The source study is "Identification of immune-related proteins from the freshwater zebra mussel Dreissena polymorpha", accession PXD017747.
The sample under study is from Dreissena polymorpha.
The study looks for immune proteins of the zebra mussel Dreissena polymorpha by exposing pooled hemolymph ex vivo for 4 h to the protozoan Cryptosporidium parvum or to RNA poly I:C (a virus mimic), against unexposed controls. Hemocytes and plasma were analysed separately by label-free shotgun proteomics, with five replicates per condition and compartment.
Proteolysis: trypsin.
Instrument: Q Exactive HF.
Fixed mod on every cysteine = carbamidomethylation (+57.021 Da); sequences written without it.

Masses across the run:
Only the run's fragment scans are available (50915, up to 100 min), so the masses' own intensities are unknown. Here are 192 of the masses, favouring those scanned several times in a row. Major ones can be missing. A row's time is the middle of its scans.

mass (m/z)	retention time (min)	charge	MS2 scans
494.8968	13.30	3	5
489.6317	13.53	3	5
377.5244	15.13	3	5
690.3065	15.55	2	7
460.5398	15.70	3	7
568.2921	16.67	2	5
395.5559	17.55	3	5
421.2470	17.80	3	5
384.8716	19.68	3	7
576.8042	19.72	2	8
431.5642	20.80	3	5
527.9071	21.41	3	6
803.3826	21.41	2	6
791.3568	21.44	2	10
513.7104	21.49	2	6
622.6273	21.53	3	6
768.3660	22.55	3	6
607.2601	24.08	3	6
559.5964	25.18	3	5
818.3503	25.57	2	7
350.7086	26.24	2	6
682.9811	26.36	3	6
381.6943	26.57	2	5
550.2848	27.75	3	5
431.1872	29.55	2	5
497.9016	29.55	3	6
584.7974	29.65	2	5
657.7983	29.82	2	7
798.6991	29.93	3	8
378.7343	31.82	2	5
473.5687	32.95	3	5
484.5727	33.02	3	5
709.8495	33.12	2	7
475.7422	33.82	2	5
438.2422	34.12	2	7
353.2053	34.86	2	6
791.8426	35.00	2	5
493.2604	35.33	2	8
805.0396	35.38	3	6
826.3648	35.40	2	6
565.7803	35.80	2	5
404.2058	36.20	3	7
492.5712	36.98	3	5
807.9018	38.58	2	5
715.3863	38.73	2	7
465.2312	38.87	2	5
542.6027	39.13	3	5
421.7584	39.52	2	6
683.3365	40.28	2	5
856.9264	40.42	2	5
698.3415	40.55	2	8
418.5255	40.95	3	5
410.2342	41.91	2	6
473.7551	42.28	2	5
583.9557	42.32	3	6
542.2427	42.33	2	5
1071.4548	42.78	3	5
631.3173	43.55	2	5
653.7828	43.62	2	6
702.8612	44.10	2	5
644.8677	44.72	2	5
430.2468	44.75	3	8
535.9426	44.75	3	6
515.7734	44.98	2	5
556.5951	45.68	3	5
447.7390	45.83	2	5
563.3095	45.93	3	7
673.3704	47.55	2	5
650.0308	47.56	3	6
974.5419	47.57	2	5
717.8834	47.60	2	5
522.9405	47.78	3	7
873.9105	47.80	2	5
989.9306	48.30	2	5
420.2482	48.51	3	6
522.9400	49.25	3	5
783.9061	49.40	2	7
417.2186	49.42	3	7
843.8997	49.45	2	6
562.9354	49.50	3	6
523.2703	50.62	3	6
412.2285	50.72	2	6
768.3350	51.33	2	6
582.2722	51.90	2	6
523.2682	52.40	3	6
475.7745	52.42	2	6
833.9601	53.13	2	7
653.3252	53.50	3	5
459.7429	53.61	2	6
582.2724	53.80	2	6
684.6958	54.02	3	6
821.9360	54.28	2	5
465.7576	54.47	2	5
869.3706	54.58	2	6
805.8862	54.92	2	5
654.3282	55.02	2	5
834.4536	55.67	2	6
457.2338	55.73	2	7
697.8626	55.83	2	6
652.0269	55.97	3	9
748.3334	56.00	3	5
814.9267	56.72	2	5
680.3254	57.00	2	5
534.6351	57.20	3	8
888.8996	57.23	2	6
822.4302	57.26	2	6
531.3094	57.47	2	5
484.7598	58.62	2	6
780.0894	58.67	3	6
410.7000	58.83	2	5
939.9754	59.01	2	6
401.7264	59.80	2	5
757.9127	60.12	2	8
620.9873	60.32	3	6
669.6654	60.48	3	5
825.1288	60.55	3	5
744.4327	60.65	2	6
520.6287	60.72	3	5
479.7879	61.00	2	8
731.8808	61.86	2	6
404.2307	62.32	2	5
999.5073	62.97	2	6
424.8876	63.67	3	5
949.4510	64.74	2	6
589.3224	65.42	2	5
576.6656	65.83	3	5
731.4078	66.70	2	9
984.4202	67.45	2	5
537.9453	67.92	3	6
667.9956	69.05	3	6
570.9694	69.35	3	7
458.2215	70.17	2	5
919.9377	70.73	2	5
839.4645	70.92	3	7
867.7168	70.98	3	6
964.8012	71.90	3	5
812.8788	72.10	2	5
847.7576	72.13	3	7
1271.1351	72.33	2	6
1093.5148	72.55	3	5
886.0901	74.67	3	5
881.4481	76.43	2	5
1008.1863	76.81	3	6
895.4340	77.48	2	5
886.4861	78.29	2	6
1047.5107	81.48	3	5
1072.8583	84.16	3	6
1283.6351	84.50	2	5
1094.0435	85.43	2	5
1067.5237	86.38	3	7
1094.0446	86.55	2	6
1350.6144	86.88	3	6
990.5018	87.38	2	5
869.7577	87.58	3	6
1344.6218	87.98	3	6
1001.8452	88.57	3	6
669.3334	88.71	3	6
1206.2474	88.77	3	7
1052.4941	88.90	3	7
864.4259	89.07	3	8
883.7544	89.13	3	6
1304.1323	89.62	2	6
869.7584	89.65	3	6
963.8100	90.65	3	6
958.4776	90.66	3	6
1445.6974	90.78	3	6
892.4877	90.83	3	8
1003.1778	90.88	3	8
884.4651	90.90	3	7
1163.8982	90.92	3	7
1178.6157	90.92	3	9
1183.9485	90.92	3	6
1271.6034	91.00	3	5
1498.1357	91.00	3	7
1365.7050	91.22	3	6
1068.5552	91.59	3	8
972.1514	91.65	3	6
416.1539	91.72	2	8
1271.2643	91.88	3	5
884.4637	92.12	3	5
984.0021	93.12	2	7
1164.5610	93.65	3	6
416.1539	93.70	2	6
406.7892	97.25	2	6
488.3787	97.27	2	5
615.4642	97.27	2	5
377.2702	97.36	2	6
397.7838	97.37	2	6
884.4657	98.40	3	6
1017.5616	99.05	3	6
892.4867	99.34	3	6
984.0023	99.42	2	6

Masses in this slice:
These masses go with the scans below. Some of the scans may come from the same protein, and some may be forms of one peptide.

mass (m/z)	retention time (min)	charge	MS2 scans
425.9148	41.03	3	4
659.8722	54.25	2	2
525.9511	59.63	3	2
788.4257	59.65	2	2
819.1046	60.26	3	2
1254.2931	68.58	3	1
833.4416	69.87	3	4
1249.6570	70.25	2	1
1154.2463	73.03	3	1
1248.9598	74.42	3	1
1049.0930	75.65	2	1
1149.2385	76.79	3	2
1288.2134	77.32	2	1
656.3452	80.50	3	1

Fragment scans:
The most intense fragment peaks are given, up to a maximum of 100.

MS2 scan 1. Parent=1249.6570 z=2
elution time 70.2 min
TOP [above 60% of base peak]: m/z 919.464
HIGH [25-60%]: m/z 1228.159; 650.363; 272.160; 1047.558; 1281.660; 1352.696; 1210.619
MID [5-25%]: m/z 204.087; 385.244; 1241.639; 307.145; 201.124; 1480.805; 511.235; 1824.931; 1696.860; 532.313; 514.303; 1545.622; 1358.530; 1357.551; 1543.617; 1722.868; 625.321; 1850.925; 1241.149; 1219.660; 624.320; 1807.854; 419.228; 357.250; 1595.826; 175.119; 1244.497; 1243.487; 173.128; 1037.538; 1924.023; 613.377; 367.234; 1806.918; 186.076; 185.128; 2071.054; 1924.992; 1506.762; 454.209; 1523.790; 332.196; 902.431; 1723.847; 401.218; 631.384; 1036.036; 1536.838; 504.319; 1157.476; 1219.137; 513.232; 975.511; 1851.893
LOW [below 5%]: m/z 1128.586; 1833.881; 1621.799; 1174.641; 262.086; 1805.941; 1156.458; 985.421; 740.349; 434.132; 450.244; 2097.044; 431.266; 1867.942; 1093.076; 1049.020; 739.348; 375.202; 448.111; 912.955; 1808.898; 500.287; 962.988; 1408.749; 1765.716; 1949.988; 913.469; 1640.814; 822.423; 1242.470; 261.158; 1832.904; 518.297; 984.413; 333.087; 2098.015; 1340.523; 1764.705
Putative peptide: no reliable match

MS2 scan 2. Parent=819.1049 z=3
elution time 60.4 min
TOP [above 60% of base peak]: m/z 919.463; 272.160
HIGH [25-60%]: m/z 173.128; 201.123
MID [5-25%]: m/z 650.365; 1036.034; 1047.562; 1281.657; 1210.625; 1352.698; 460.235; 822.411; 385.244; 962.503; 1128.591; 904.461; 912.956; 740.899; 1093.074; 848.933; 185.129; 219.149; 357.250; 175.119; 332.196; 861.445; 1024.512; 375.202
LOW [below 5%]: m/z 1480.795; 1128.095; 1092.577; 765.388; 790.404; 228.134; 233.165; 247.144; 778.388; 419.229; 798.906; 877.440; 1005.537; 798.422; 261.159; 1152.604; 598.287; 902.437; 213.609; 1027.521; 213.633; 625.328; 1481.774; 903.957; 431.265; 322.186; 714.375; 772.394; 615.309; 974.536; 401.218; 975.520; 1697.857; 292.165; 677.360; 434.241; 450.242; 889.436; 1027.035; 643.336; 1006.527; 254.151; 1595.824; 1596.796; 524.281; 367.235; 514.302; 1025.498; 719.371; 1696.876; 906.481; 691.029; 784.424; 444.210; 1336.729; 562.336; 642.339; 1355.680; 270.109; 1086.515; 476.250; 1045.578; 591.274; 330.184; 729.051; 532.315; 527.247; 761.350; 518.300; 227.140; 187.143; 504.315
Putative peptide: SIAIFVQTDKAAYKPGDTVQFR
Estimated confidence: 0.99
Lower-ranked matches: none found
Fragment assignments: a2 (173.128), y1 (175.119), internal-IA (185.129), b2 (201.123), internal-FV-CO (219.149), internal-VQ (228.134), internal-IF-CO (233.165), internal-FV (247.144), b3-H2O (254.151), internal-IF (261.159), internal-PGD (270.109), b3 (272.160), internal-YK (292.165), y2 (322.186), internal-AIF (332.196), a4 (357.250), b4-H2O (367.235), internal-FVQ (375.202), b4 (385.244), internal-AIFV (431.265), internal-KAAY (434.241), internal-VQTD (444.210), y3 (450.242), y8²⁺ (460.235), internal-FVQT (476.250), a5 (504.315), b5-H2O (514.302), y9²⁺ (524.281), b5 (532.315), internal-PGDTVQ (598.287), y5 (650.365), y13²⁺ (740.899), y6 (765.388), y14²⁺ (798.422), y7 (822.411), y15²⁺ (848.933), y8-NH3 (902.437), y16-H2O²⁺ (903.957), y16-NH3²⁺ (904.461), y16²⁺ (912.956), y8 (919.463), y17²⁺ (962.503), b9 (975.520), y18-H2O²⁺ (1027.035), y18-NH3²⁺ (1027.521), y18²⁺ (1036.034), y9 (1047.562), y19²⁺ (1092.577), y19²⁺ isotope (1093.074), y20²⁺ (1128.095), y20²⁺ isotope (1128.591), y10 (1210.625), y11 (1281.657), y12 (1352.698), y13 (1480.795), y14 (1595.824), y15 (1696.876)

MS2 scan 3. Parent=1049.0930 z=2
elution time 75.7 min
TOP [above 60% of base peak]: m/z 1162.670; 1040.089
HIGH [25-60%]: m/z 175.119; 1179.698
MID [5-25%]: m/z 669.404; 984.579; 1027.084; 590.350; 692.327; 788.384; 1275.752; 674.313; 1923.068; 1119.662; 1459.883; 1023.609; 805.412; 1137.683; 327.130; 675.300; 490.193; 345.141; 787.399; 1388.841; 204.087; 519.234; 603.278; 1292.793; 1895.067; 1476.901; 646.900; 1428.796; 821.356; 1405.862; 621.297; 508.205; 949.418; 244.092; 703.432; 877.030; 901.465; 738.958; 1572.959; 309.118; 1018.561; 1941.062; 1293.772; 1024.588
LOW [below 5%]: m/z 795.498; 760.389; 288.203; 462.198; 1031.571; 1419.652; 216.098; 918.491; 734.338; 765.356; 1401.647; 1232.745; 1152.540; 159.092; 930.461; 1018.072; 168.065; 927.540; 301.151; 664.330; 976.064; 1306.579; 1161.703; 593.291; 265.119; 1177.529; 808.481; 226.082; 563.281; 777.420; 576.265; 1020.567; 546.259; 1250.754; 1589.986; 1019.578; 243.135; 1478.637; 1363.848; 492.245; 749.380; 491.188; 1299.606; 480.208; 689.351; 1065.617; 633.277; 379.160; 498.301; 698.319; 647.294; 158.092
Putative peptide: ENTYLALIPGTVRPGNILR
Estimated confidence: 0.99
Lower-ranked matches: none found
Fragment assignments: y1-NH3 (158.092), y1 (175.119), a2 (216.098), b2-H2O (226.082), b2 (244.092), internal-TY (265.119), y2 (288.203), b3-H2O (327.130), b3 (345.141), internal-NTY (379.160), a4 (480.208), b4-H2O (490.193), internal-NTYL (492.245), y4-NH3 (498.301), b4 (508.205), y11²⁺ (590.350), a5 (593.291), b5-H2O (603.278), b5 (621.297), y12²⁺ (646.900), a6 (664.330), y6 (669.404), b6-H2O (674.313), b6-NH3 (675.300), b6 (692.327), y13²⁺ (703.432), y14²⁺ (738.958), a7 (777.420), b7-H2O (787.399), b7-NH3 (788.384), y15²⁺ (795.498), b7 (805.412), y7-NH3 (808.481), y16²⁺ (877.030), b8-NH3 (901.465), b8 (918.491), y17²⁺ (927.540), y18-NH3²⁺ (976.064), y18²⁺ (984.579), precursor-H2O²⁺ (1040.089), y10-NH3 (1065.617), y11-H2O (1161.703), y11-NH3 (1162.670), y11 (1179.698), y12-NH3 (1275.752), y12 (1292.793), y13-NH3 (1388.841), y13 (1405.862), b13 (1428.796), y14-NH3 (1459.883), y14 (1476.901), y15-NH3 (1572.959), y15 (1589.986), a18 (1895.067), b18 (1923.068)

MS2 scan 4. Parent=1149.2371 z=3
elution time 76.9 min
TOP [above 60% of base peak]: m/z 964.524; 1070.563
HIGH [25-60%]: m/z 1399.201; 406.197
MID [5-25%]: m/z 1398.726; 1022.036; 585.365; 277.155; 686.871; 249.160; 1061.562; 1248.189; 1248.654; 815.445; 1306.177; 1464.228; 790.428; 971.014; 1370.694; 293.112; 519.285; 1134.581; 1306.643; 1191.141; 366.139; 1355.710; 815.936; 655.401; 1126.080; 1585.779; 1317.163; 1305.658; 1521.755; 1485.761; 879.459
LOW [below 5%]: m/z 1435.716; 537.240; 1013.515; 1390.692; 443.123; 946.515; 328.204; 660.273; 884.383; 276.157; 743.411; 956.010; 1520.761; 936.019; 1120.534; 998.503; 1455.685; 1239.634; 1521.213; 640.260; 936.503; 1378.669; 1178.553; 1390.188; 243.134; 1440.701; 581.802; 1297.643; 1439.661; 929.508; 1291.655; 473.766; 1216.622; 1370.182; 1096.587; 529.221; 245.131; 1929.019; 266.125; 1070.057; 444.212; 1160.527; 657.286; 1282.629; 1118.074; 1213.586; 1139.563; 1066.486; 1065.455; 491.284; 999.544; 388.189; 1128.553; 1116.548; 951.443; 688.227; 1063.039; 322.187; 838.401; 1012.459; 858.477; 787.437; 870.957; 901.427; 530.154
Putative peptide: IYELMGEDNLQPN[+0.9840]GIQGSLPLSERPALGNYR
Estimated confidence: 0.98
Lower-ranked matches: none found
Fragment assignments: internal-EL (243.134), internal-LM (245.131), a2 (249.160), b2 (277.155), internal-YE (293.112), b3-H2O (388.189), b3 (406.197), y8²⁺ (473.766), a4 (491.284), b4 (519.285), internal-YELM (537.240), y10²⁺ (581.802), y12²⁺ (686.871), y13²⁺ (743.411), y7 (790.428), y15²⁺ (815.445), y16-NH3²⁺ (870.957), y16²⁺ (879.459), y8-NH3 (929.508), y17²⁺ (936.019), y8 (946.515), y18-NH3²⁺ (956.010), y18²⁺ (964.524), y19-NH3²⁺ (1013.515), y19²⁺ (1022.036), y20-H2O²⁺ (1061.562), b9 (1065.455), y20²⁺ (1070.563), y21-NH3²⁺ (1126.080), y21²⁺ (1134.581), b10-H2O (1160.527), b10 (1178.553), y22²⁺ (1191.141), y23-NH3²⁺ (1239.634), y24²⁺ (1305.658), y12-NH3 (1355.710), y25²⁺ (1370.182), y26-NH3²⁺ (1390.188), y26-NH3²⁺ isotope (1390.692), y26²⁺ (1398.726), y27-NH3²⁺ (1455.685), y27²⁺ (1464.228), y28²⁺ (1520.761)

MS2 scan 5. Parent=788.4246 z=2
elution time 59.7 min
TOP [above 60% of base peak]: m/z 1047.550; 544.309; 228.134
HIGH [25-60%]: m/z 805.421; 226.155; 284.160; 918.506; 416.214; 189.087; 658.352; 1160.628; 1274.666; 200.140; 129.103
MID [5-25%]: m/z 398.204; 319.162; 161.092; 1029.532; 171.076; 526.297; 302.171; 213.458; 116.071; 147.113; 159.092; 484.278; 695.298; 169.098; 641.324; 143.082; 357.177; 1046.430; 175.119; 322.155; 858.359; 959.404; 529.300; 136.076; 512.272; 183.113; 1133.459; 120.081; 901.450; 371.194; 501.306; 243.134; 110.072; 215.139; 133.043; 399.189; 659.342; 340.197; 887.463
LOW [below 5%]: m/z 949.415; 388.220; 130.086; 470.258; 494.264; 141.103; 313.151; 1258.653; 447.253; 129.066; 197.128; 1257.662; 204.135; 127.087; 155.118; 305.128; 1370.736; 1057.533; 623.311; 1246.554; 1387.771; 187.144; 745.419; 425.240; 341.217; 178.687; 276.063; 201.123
Putative peptide: STLNIEIFNPKGDK
Estimated confidence: 0.99
Lower-ranked matches: none found
Fragment assignments: F immonium (120.081), y1-H2O (129.103), y1-NH3 (130.086), y1 (147.113), a2 (161.092), b2-H2O (171.076), internal-TL-CO (187.144), b2 (189.087), internal-TL-H2O (197.128), internal-LN-CO (200.140), internal-TL (215.139), internal-PK (226.155), internal-LN (228.134), internal-IE (243.134), b3-H2O (284.160), b3 (302.171), y3 (319.162), internal-NPK (340.197), internal-LNI (341.217), internal-NIE (357.177), a4 (388.220), b4-H2O (398.204), b4-NH3 (399.189), b4 (416.214), y4 (447.253), internal-LNIE (470.258), a5 (501.306), b5-NH3 (512.272), y5-H2O (526.297), b5 (529.300), y5 (544.309), b6-NH3 (641.324), b6 (658.352), y7 (805.421), b8 (918.506), y9-H2O (1029.532), y9 (1047.550), y10 (1160.628), y11 (1274.666), y12-NH3 (1370.736), y12 (1387.771)
Probably mixed in: CDNFKGNLPALSSTYTQMCR [z=3] - y1 (175.119), b2 (276.063), y5 (695.298), y6 (858.359), b8 (949.415), y7 (959.404), y10 (1246.554)

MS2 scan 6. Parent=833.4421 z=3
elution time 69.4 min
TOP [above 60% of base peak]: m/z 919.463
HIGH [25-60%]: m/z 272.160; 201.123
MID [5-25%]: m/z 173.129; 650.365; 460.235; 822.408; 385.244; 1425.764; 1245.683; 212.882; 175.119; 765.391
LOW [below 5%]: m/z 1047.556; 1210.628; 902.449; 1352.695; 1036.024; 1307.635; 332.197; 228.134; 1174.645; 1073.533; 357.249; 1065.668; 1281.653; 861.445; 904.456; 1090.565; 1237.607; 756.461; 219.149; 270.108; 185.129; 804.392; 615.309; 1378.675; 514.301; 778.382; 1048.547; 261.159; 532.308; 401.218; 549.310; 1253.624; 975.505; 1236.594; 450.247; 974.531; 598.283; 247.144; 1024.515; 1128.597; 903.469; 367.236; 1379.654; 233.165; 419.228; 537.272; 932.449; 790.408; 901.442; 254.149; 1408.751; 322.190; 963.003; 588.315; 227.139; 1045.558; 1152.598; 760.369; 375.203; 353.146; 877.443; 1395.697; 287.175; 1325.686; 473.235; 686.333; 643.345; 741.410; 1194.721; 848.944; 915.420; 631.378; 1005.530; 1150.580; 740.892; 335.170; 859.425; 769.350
Relative to scan 2, the neutral mass is about 43.01 Da heavier. The peaks in common include scan 2's y1, y2, y3, y5, y6, y7, y8 and y8²⁺. Moved by the same mass: that scan's y9 to 1090.565, y10 to 1253.624, y12 to 1395.697.
Putative peptide: SIAIFVQTDKAAYK[+43.0058]PGDTVQFR
Estimated confidence: 0.90
Lower-ranked matches: none found
Fragment assignments: a2 (173.129), y1 (175.119), internal-IA (185.129), b2 (201.123), internal-FV-CO (219.149), internal-VQ (228.134), internal-IF-CO (233.165), internal-FV (247.144), b3-H2O (254.149), internal-IF (261.159), internal-PGD (270.108), b3 (272.160), y2 (322.190), internal-AIF (332.197), internal-YK[+43.0058] (335.170), a4 (357.249), b4-H2O (367.236), internal-FVQ (375.203), b4 (385.244), y3 (450.247), y8²⁺ (460.235), internal-QTDK (473.235), b5-H2O (514.301), b5 (532.308), y9-NH3²⁺ (537.272), y4 (549.310), internal-PGDTVQ (598.283), b6 (631.378), y5 (650.365), y6 (765.391), y7-H2O (804.392), y7 (822.408), y15-H2O²⁺ (861.445), y8-H2O (901.442), y8-NH3 (902.449), y8 (919.463), b9 (975.505), y18-H2O²⁺ (1048.547), y9-NH3 (1073.533), y9 (1090.565), b11 (1174.645), y10-NH3 (1236.594), y10-NH3 isotope (1237.607), b12 (1245.683), y10 (1253.624), y11-NH3 (1307.635), y12-NH3 (1378.675), y12 (1395.697), b13 (1408.751)

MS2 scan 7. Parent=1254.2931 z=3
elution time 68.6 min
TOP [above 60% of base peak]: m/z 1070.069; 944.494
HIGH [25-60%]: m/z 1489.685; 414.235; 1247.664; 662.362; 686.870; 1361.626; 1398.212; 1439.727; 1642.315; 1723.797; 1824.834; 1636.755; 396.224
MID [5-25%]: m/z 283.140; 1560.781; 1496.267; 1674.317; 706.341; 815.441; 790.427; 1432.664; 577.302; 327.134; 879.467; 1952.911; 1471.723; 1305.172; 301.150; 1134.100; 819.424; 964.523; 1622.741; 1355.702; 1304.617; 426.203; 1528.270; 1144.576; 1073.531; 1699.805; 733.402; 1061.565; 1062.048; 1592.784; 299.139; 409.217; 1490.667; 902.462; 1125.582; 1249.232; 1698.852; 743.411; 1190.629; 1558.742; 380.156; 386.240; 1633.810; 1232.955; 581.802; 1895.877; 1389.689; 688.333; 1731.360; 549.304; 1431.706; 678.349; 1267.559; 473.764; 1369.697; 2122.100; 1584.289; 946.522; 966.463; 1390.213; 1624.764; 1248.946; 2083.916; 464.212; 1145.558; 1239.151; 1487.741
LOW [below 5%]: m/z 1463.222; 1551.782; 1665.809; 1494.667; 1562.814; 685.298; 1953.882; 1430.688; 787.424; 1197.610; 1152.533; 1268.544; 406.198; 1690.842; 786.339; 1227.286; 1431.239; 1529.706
Against scan 4, this peptide measures about 315.17 Da heavier. Recurring here: scan 4's y8, y8²⁺, y10²⁺, y12²⁺, y13²⁺, y15²⁺, y16²⁺ and y18²⁺.
Putative peptide: GDKIYELM[+15.9949]GEDNLQPNGIQGSLPLSERPALGNYR
Estimated confidence: 0.99
Lower-ranked matches: none found
Fragment assignments: b3-H2O (283.140), b3 (301.150), a4 (386.240), b4-H2O (396.224), internal-IYE (406.198), b4 (414.235), y8²⁺ (473.764), a5 (549.304), b5 (577.302), y10²⁺ (581.802), y12-NH3²⁺ (678.349), y12²⁺ (686.870), b6-H2O (688.333), b6 (706.341), y13²⁺ (743.411), y7 (790.427), y15²⁺ (815.441), b7 (819.424), y16²⁺ (879.467), b8-CH4SO (902.462), y8 (946.522), y18²⁺ (964.523), b8 (966.463), y20-NH3²⁺ (1061.565), y20²⁺ (1070.069), y21-NH3²⁺ (1125.582), y21²⁺ (1134.100), y10-H2O (1144.576), y10-NH3 (1145.558), b10 (1152.533), y22²⁺ (1190.629), precursor-CH4SO³⁺ (1232.955), y23-NH3²⁺ (1239.151), y23²⁺ (1247.664), b11 (1267.559), y24²⁺ (1305.172), y12-NH3 (1355.702), y25²⁺ (1369.697), y26-NH3²⁺ (1389.689), y26²⁺ (1398.212), b13-CH4SO (1430.688), y27-CH4SO²⁺ (1439.727), y27-NH3²⁺ (1463.222), y27²⁺ (1471.723), b13 (1494.667), y28-CH4SO²⁺ (1496.267), y28²⁺ (1528.270), b14-CH4SO (1558.742), y29-CH4SO²⁺ (1560.781), y29-NH3²⁺ (1584.289), y29²⁺ (1592.784), b14 (1622.741), y30-CH4SO²⁺ (1642.315), y30-NH3²⁺ (1665.809), y30²⁺ (1674.317), y20-NH3 (2122.100)
Probably mixed in: YYVMGATSFGAGCAEPNAPGVYAR [z=2] - b2 (327.134), y3 (409.217), b3 (426.203), y6 (662.362), b6 (685.298), y7 (733.402), y9 (944.494), y10 (1073.531), y13 (1361.626), y14 (1432.664), y15 (1489.685), y16 (1636.755), y17 (1723.797), y18 (1824.834), y19 (1895.877)

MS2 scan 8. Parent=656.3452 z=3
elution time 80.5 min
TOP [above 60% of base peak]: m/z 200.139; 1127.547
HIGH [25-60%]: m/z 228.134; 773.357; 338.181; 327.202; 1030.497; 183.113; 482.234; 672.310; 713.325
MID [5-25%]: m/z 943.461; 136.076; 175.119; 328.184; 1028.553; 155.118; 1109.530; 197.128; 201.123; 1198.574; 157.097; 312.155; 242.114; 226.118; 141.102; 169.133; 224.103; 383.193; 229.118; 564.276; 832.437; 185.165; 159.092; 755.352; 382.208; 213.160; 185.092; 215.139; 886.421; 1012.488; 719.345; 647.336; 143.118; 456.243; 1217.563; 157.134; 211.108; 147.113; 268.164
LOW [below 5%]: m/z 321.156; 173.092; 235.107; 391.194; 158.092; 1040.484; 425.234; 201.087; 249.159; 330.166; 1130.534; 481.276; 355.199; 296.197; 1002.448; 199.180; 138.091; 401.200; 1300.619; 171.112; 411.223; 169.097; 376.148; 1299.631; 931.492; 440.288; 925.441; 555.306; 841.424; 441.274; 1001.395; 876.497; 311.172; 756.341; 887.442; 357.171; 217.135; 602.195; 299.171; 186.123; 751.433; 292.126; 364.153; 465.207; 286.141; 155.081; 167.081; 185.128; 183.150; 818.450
Putative peptide: NIVLDLTAPSGITW[+3.9949]GSYR
Estimated confidence: 0.90
Lower-ranked matches: none found
Fragment assignments: Y immonium (136.076), internal-AP-CO (141.102), internal-GI-CO (143.118), internal-TA-H2O (155.081), internal-PS-CO (157.097), y1-NH3 (158.092), W immonium (159.092), internal-PS-H2O (167.081), internal-AP (169.097), internal-GI (171.112), internal-TA (173.092), y1 (175.119), internal-PS (185.092), internal-IV-CO (185.165), internal-LT-H2O (197.128), a2 (200.139), internal-LD-CO (201.123), b2-NH3 (211.108), internal-IV (213.160), internal-LT (215.139), internal-PSG-H2O (224.103), b2 (228.134), internal-LD (229.118), internal-PSG (242.114), internal-TW[+3.9949] (292.126), internal-DLT-H2O (312.155), y2-NH3 (321.156), b3 (327.202), internal-VLD (328.184), internal-DLT (330.166), y2 (338.181), internal-PSGI (355.199), internal-DLTA (401.200), b4 (440.288), internal-PSGIT (456.243), y4-NH3 (465.207), y4 (482.234), y10²⁺ (564.276), y5 (672.310), b7-H2O (751.433), y6-H2O (755.352), y6 (773.357), y8 (943.461), y9-H2O (1012.488), y9 (1030.497), y10-H2O (1109.530), y10 (1127.547), y11 (1198.574), y12 (1299.631)

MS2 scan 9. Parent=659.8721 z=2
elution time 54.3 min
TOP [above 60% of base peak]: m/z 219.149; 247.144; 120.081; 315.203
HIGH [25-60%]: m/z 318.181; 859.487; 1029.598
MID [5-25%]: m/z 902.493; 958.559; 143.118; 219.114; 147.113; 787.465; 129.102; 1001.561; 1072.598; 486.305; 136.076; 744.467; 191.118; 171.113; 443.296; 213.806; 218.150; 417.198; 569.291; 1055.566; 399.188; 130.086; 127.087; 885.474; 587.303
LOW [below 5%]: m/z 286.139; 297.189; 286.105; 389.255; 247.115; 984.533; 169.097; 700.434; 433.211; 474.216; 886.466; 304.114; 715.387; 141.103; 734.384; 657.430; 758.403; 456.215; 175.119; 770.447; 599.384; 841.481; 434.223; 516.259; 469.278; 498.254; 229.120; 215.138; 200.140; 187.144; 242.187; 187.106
Putative peptide: VFAVDSTLK[+43.0058]PAK
Estimated confidence: 0.90
Lower-ranked matches: none found
Fragment assignments: F immonium (120.081), y1-H2O (129.102), y1-NH3 (130.086), internal-PA-CO (141.103), internal-AV-CO (143.118), y1 (147.113), internal-PA (169.097), internal-AV (171.113), internal-TL-CO (187.144), internal-FA-CO (191.118), y2-H2O (200.140), internal-TL (215.138), y2 (218.150), internal-FA (219.114), a2 (219.149), b2 (247.144), internal-DST-H2O (286.105), internal-AVD (286.139), y3-H2O (297.189), internal-DST (304.114), y3 (315.203), b3 (318.181), internal-DSTL (417.198), internal-FAVD (433.211), y4-NH3 (469.278), y4 (486.305), y5 (599.384), y6 (700.434), y7-NH3 (770.447), y7 (787.465), y8-NH3 (885.474), y8 (902.493), y9-NH3 (984.533), y9 (1001.561), y10-NH3 (1055.566), y10 (1072.598)

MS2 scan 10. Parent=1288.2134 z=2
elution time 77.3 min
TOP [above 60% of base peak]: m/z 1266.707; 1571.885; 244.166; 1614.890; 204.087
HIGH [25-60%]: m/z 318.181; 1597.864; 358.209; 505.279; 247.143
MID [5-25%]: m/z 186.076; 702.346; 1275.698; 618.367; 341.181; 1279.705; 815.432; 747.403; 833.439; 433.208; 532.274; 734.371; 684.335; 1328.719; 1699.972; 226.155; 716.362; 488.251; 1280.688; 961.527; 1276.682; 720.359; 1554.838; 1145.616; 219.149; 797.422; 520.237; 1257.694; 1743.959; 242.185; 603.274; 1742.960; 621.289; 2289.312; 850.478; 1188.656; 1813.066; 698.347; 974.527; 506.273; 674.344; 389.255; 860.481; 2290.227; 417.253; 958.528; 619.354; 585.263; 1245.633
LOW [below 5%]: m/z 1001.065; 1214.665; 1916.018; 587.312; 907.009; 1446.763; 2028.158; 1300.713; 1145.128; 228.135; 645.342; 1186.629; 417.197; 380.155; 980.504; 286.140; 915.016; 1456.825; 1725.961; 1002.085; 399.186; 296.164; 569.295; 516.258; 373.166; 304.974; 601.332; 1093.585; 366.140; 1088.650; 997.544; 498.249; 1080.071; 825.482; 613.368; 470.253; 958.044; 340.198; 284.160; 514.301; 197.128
Against scan 9, this peptide measures about 1256.68 Da heavier. The peaks in common include that scan's b2 and b3. Moved by the same mass: that scan's y4 to 1742.960 (y15 here).
Putative peptide: VFAVDSTLKPAK[+43.0058]STLNIEIFNPK
Estimated confidence: 0.85
Lower-ranked matches: none found
Fragment assignments: a2 (219.149), y2-H2O (226.155), internal-LN (228.135), internal-LK (242.185), y2 (244.166), b2 (247.143), internal-AVD (286.140), b3 (318.181), y3-H2O (340.198), y3-NH3 (341.181), y3 (358.209), a4 (389.255), internal-DSTL (417.197), b4 (417.253), internal-FAVD (433.208), y4-NH3 (488.251), y4 (505.279), b5 (532.274), y5-NH3 (601.332), y5 (618.367), b7-H2O (702.346), b7 (720.359), y6 (747.403), b8-H2O (815.432), b8 (833.439), y7 (860.481), b17²⁺ (915.016), b9 (961.527), y8 (974.527), y19²⁺ (1080.071), y10 (1188.656), y11-H2O (1257.694), y11 (1275.698), precursor-NH3²⁺ (1279.705), b12 (1300.713), y14-NH3 (1597.864), y14 (1614.890), y15-NH3 (1725.961), y15 (1742.960), y15 isotope (1743.959)

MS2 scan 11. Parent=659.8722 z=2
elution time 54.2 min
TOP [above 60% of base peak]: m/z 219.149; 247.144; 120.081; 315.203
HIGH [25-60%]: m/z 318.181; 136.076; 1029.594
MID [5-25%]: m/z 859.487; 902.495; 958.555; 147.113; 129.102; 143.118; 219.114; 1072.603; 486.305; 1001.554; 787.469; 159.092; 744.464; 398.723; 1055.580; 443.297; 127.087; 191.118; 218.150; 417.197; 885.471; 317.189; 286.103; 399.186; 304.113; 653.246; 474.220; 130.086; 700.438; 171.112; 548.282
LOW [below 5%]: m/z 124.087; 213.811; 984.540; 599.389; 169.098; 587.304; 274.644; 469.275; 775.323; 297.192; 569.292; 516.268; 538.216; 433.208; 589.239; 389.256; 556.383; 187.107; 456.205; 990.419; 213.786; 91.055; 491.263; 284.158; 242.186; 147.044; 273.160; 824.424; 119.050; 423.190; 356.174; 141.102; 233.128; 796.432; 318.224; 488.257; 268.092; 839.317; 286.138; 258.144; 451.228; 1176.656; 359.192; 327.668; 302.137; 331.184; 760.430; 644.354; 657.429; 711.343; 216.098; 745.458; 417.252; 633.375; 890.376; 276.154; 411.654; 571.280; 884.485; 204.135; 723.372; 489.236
The same precursor as scan 9 and at about the same time. Recurring here: that scan's y3, y4, y5, y6, y7, y8, y9 and y10.
Putative peptide: VFAVDSTLK[+43.0058]PAK
Estimated confidence: 0.90
Lower-ranked matches: none found
Fragment assignments: F immonium (120.081), y1-H2O (129.102), y1-NH3 (130.086), internal-PA-CO (141.102), internal-AV-CO (143.118), y1 (147.113), internal-PA (169.098), internal-AV (171.112), internal-FA-CO (191.118), y2 (218.150), internal-FA (219.114), a2 (219.149), b2 (247.144), internal-DST-H2O (286.103), internal-AVD (286.138), y3-H2O (297.192), internal-VDS (302.137), internal-DST (304.113), y3 (315.203), b3 (318.181), a4 (389.256), internal-DSTL (417.197), b4 (417.252), internal-FAVD (433.208), y4-NH3 (469.275), y4 (486.305), y5 (599.389), y6 (700.438), y7 (787.469), y8-H2O (884.485), y8-NH3 (885.471), y8 (902.495), y9-NH3 (984.540), y9 (1001.554), y10-NH3 (1055.580), y10 (1072.603)

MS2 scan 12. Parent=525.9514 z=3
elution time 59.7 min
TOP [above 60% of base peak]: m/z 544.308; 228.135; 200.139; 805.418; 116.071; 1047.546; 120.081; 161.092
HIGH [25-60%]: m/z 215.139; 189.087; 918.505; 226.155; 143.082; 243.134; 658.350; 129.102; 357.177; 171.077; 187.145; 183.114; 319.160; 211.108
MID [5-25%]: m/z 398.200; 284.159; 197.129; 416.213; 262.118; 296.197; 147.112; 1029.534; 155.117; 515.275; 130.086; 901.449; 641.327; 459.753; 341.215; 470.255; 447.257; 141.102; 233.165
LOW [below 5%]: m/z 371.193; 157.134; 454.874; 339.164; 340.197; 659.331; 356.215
Same neutral mass as scan 5, at another charge and at about the same time. Shared peaks include scan 5's b2, b4, y1, y3, y4, y5, y7 and y9.
Putative peptide: STLNIEIFNPKGDK
Estimated confidence: 0.99
Lower-ranked matches: none found
Fragment assignments: F immonium (120.081), y1-H2O (129.102), y1-NH3 (130.086), y1 (147.112), a2 (161.092), b2-H2O (171.077), internal-TL-CO (187.145), b2 (189.087), internal-TL-H2O (197.129), internal-LN-CO (200.139), internal-TL (215.139), internal-PK (226.155), internal-LN (228.135), internal-IE (243.134), internal-FN (262.118), b3-H2O (284.159), y3 (319.160), internal-NIE-H2O (339.164), internal-NPK (340.197), internal-IEI (356.215), internal-NIE (357.177), b4-H2O (398.200), b4 (416.213), y4 (447.257), y8²⁺ (459.753), y9-H2O²⁺ (515.275), y5 (544.308), y7 (805.418), y9-H2O (1029.534), y9 (1047.546)

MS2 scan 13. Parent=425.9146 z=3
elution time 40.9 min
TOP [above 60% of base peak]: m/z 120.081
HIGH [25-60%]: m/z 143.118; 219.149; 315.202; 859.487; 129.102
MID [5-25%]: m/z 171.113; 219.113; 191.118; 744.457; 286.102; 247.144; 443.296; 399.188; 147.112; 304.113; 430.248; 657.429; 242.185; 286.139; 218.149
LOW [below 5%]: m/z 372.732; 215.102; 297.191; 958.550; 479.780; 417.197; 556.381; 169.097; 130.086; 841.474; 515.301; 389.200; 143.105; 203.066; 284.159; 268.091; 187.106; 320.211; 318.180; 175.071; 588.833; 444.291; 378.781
Relative to scan 9, this peptide measures about 43.01 Da lighter. Shared peaks include that scan's b2, b3, y1, y2 and y3. Moved by the same mass: scan 9's y4 to 443.296, y5 to 556.381, y6 to 657.429, y7 to 744.457, y8 to 859.487.
Putative peptide: VFAVDSTLKPAK
Estimated confidence: 0.99
Lower-ranked matches: none found
Fragment assignments: F immonium (120.081), y1-H2O (129.102), y1-NH3 (130.086), internal-AV-CO (143.118), y1 (147.112), internal-PA (169.097), internal-AV (171.113), internal-DS-CO (175.071), internal-VD-CO (187.106), internal-FA-CO (191.118), internal-DS (203.066), internal-VD (215.102), y2 (218.149), internal-FA (219.113), a2 (219.149), internal-LK (242.185), b2 (247.144), internal-DST-H2O (286.102), internal-AVD (286.139), y3-H2O (297.191), internal-DST (304.113), y3 (315.202), b3 (318.180), y6-H2O²⁺ (320.211), y7²⁺ (372.732), internal-DSTL (417.197), y8²⁺ (430.248), y4 (443.296), y9²⁺ (479.780), y10²⁺ (515.301), y5 (556.381), y11²⁺ (588.833), y6 (657.429), y7 (744.457), y8-H2O (841.474), y8 (859.487), y9 (958.550)

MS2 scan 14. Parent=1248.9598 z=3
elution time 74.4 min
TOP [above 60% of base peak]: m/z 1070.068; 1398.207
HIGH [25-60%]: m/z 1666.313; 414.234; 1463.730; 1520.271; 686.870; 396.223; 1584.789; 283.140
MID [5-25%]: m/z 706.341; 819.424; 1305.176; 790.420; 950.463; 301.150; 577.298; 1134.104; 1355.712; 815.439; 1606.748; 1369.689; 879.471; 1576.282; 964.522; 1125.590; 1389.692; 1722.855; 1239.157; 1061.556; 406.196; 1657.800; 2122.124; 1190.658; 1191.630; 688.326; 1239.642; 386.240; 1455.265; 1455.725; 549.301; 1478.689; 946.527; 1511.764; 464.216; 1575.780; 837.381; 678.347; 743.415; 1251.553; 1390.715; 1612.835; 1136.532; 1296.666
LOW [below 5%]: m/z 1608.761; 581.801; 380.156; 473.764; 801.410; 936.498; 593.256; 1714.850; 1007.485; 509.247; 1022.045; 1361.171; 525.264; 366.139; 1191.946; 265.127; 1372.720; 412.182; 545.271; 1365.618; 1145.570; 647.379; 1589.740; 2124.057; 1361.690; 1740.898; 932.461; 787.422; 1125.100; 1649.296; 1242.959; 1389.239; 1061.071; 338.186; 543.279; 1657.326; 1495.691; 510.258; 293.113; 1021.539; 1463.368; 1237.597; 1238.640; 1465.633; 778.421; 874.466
Relative to scan 7, the neutral mass is about 16.00 Da lighter. Shared peaks include scan 7's y15²⁺, y16²⁺, y18²⁺, y20²⁺, y21²⁺, y24²⁺, y25²⁺ and y26²⁺. Shifted by that mass: scan 7's b8 to 950.463, b10 to 1136.532, b11 to 1251.553, b13 to 1478.689, b14 to 1606.748.
Putative peptide: GDKIYELMGEDNLQPNGIQGSLPLSERPALGNYR
Estimated confidence: 0.99
Lower-ranked matches: none found
Fragment assignments: b3-H2O (283.140), internal-YE (293.113), b3 (301.150), y2 (338.186), a4 (386.240), b4-H2O (396.223), internal-IYE (406.196), b4 (414.234), y8²⁺ (473.764), y4 (509.247), a5 (549.301), b5 (577.298), y10²⁺ (581.801), a6 (678.347), y12²⁺ (686.870), b6-H2O (688.326), b6 (706.341), y13²⁺ (743.415), y14-NH3²⁺ (778.421), y7 (790.420), b7-H2O (801.410), y15²⁺ (815.439), b7 (819.424), y16²⁺ (879.471), b8-H2O (932.461), y8 (946.527), b8 (950.463), y18²⁺ (964.522), b9 (1007.485), y19²⁺ (1021.539), y19²⁺ isotope (1022.045), y20-H2O²⁺ (1061.071), y20-NH3²⁺ (1061.556), y20²⁺ (1070.068), y21-H2O²⁺ (1125.100), y21-NH3²⁺ (1125.590), y21²⁺ (1134.104), b10 (1136.532), y10-NH3 (1145.570), y23-H2O²⁺ (1238.640), y23-NH3²⁺ (1239.157), precursor-H2O³⁺ (1242.959), b11 (1251.553), y24-NH3²⁺ (1296.666), y24²⁺ (1305.176), y12-NH3 (1355.712), y25-NH3²⁺ (1361.171), y25²⁺ (1369.689), y12 (1372.720), y26-NH3²⁺ (1389.692), y26²⁺ (1398.207), y27²⁺ (1463.730), b13 (1478.689), y28-NH3²⁺ (1511.764), y28²⁺ (1520.271), y29-H2O²⁺ (1575.780), y29-NH3²⁺ (1576.282), y29²⁺ (1584.789), b14 (1606.748), y15-NH3 (1612.835), y30-H2O²⁺ (1657.326), y30-NH3²⁺ (1657.800), y30²⁺ (1666.313), y31²⁺ (1722.855), y16-NH3 (1740.898), y20-NH3 (2122.124)

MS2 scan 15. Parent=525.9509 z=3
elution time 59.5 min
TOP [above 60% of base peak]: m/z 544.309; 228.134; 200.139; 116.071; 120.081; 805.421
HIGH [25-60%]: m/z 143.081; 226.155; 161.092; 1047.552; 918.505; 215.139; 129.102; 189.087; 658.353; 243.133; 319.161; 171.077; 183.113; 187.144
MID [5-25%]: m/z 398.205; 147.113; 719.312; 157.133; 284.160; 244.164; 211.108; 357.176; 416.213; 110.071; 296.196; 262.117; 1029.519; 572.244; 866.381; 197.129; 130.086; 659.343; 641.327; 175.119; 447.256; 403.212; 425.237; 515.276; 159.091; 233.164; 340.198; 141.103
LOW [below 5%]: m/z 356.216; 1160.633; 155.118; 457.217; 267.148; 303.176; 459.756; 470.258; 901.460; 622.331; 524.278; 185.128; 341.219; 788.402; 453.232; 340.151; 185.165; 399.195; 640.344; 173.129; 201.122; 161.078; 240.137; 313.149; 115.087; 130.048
The same precursor as scan 12 and at about the same time. The peaks in common include that scan's b4, y1, y3, y4, y5, y7, y8²⁺ and y9.
Putative peptide: STLNIEIFNPKGDK
Estimated confidence: 0.99
Lower-ranked matches: none found
Fragment assignments: F immonium (120.081), y1-H2O (129.102), y1-NH3 (130.086), y1 (147.113), a2 (161.092), b2-H2O (171.077), internal-TL-CO (187.144), b2 (189.087), internal-TL-H2O (197.129), internal-LN-CO (200.139), internal-TL (215.139), internal-PK (226.155), internal-LN (228.134), internal-IE (243.133), internal-FN (262.117), b3-H2O (284.160), y3 (319.161), internal-NPK (340.198), internal-LNI (341.219), internal-IEI (356.216), internal-NIE (357.176), b4-H2O (398.205), y7²⁺ (403.212), b4 (416.213), y4 (447.256), y8²⁺ (459.756), internal-LNIE (470.258), y9-H2O²⁺ (515.276), y9²⁺ (524.278), y5 (544.309), y6-H2O (640.344), y6-NH3 (641.327), y7-NH3 (788.402), y7 (805.421), b8-NH3 (901.460), b8 (918.505), y9 (1047.552), y10 (1160.633)

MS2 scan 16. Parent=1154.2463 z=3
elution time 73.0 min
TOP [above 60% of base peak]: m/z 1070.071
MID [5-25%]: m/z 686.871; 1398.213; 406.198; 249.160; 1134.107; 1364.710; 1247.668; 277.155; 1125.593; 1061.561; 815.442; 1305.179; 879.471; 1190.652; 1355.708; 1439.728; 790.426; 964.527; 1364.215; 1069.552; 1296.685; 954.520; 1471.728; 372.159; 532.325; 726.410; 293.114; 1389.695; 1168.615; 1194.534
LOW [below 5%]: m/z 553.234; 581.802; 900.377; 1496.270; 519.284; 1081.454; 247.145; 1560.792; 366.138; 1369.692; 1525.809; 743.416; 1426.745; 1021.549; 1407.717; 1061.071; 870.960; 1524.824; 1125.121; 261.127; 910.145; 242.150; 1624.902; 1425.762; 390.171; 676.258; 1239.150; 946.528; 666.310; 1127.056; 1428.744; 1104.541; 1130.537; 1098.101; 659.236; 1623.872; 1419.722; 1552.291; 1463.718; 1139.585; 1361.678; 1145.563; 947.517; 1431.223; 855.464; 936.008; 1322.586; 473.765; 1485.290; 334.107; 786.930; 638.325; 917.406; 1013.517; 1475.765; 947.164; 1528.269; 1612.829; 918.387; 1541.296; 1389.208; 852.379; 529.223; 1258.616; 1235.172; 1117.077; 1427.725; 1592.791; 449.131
Relative to scan 7, this peptide measures about 300.14 Da lighter. Recurring here: scan 7's y22²⁺, y23²⁺, y24²⁺, y25²⁺, y26²⁺, y27²⁺, y28²⁺ and y29²⁺. Moved by the same mass: that scan's b5 to 277.155 (b2 here), b6 to 406.198 (b3 here), b7 to 519.284 (b4 here), b8 to 666.310 (b5 here), b10 to 852.379 (b7 here).
Putative peptide: IYELM[+15.9949]GEDNLQPNGIQGSLPLSERPALGNYR
Estimated confidence: 0.99
Lower-ranked matches: none found
Fragment assignments: internal-LQ (242.150), a2 (249.160), internal-LM[+15.9949] (261.127), b2 (277.155), internal-YE (293.114), internal-M[+15.9949]GE (334.107), internal-ELM[+15.9949]-H2O (372.159), internal-ELM[+15.9949] (390.171), b3 (406.198), y8²⁺ (473.765), b4 (519.284), internal-YELM[+15.9949] (553.234), y10²⁺ (581.802), a5 (638.325), b5 (666.310), y12²⁺ (686.871), y13²⁺ (743.416), y14²⁺ (786.930), y7 (790.426), y15²⁺ (815.442), b7 (852.379), y16-NH3²⁺ (870.960), y16²⁺ (879.471), y17²⁺ (936.008), y8 (946.528), y18²⁺ (964.527), y19²⁺ (1021.549), y20-H2O²⁺ (1061.071), y20-NH3²⁺ (1061.561), y20²⁺ (1070.071), b9 (1081.454), y21-NH3²⁺ (1125.593), b10-CH4SO (1130.537), y21²⁺ (1134.107), y10-NH3 (1145.563), y22²⁺ (1190.652), b10 (1194.534), y23-NH3²⁺ (1239.150), y23²⁺ (1247.668), y24-NH3²⁺ (1296.685), y24²⁺ (1305.179), b11 (1322.586), y12-NH3 (1355.708), y25²⁺ (1369.692), y26-H2O²⁺ (1389.208), y26-NH3²⁺ (1389.695), y26²⁺ (1398.213), y27-CH4SO²⁺ (1439.728), y27²⁺ (1471.728), b28-H2O²⁺ (1496.270), y28²⁺ (1528.269), y29-CH4SO²⁺ (1560.792), y29²⁺ (1592.791), y15-NH3 (1612.829)

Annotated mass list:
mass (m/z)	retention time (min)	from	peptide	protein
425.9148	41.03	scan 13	VFAVDSTLKPAK	Uncharacterized protein (A0A9D4K9F4)
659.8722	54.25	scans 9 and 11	VFAVDSTLK[+43.0058]PAK	Uncharacterized protein (A0A9D4K9F4)
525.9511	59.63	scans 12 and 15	STLNIEIFNPKGDK	Uncharacterized protein (A0A9D4K9F4)
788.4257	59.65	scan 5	STLNIEIFNPKGDK	Uncharacterized protein (A0A9D4K9F4)
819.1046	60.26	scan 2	SIAIFVQTDKAAYKPGDTVQFR	Uncharacterized protein (A0A9D4K9F4)
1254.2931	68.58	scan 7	GDKIYELM[+15.9949]GEDNLQPNGIQGSLPLSERPALGNYR	Uncharacterized protein (A0A9D4K9F4)
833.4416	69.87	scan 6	SIAIFVQTDKAAYK[+43.0058]PGDTVQFR	Uncharacterized protein (A0A9D4K9F4)
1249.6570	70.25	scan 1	not assigned	-
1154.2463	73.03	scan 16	IYELM[+15.9949]GEDNLQPNGIQGSLPLSERPALGNYR	Uncharacterized protein (A0A9D4K9F4)
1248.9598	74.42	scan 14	GDKIYELMGEDNLQPNGIQGSLPLSERPALGNYR	Uncharacterized protein (A0A9D4K9F4)
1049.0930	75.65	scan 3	ENTYLALIPGTVRPGNILR	Uncharacterized protein (A0A9D4K9F4)
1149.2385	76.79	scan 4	IYELMGEDNLQPN[+0.9840]GIQGSLPLSERPALGNYR	Uncharacterized protein (A0A9D4K9F4)
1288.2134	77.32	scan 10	VFAVDSTLKPAK[+43.0058]STLNIEIFNPK	Uncharacterized protein (A0A9D4K9F4)
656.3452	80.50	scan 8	NIVLDLTAPSGITW[+3.9949]GSYR	Uncharacterized protein (A0A9D4K9F4)

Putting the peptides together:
- Scans 2, 3, 4, 5, 6, 7, 8, 9, 10, 11, 12, 13, 14, 15 and 16: 8 peptides of Uncharacterized protein (DPMN_108715, A0A9D4K9F4). These scans cover residues 19-37, 123-140 and 163-241 of its 1146 residues.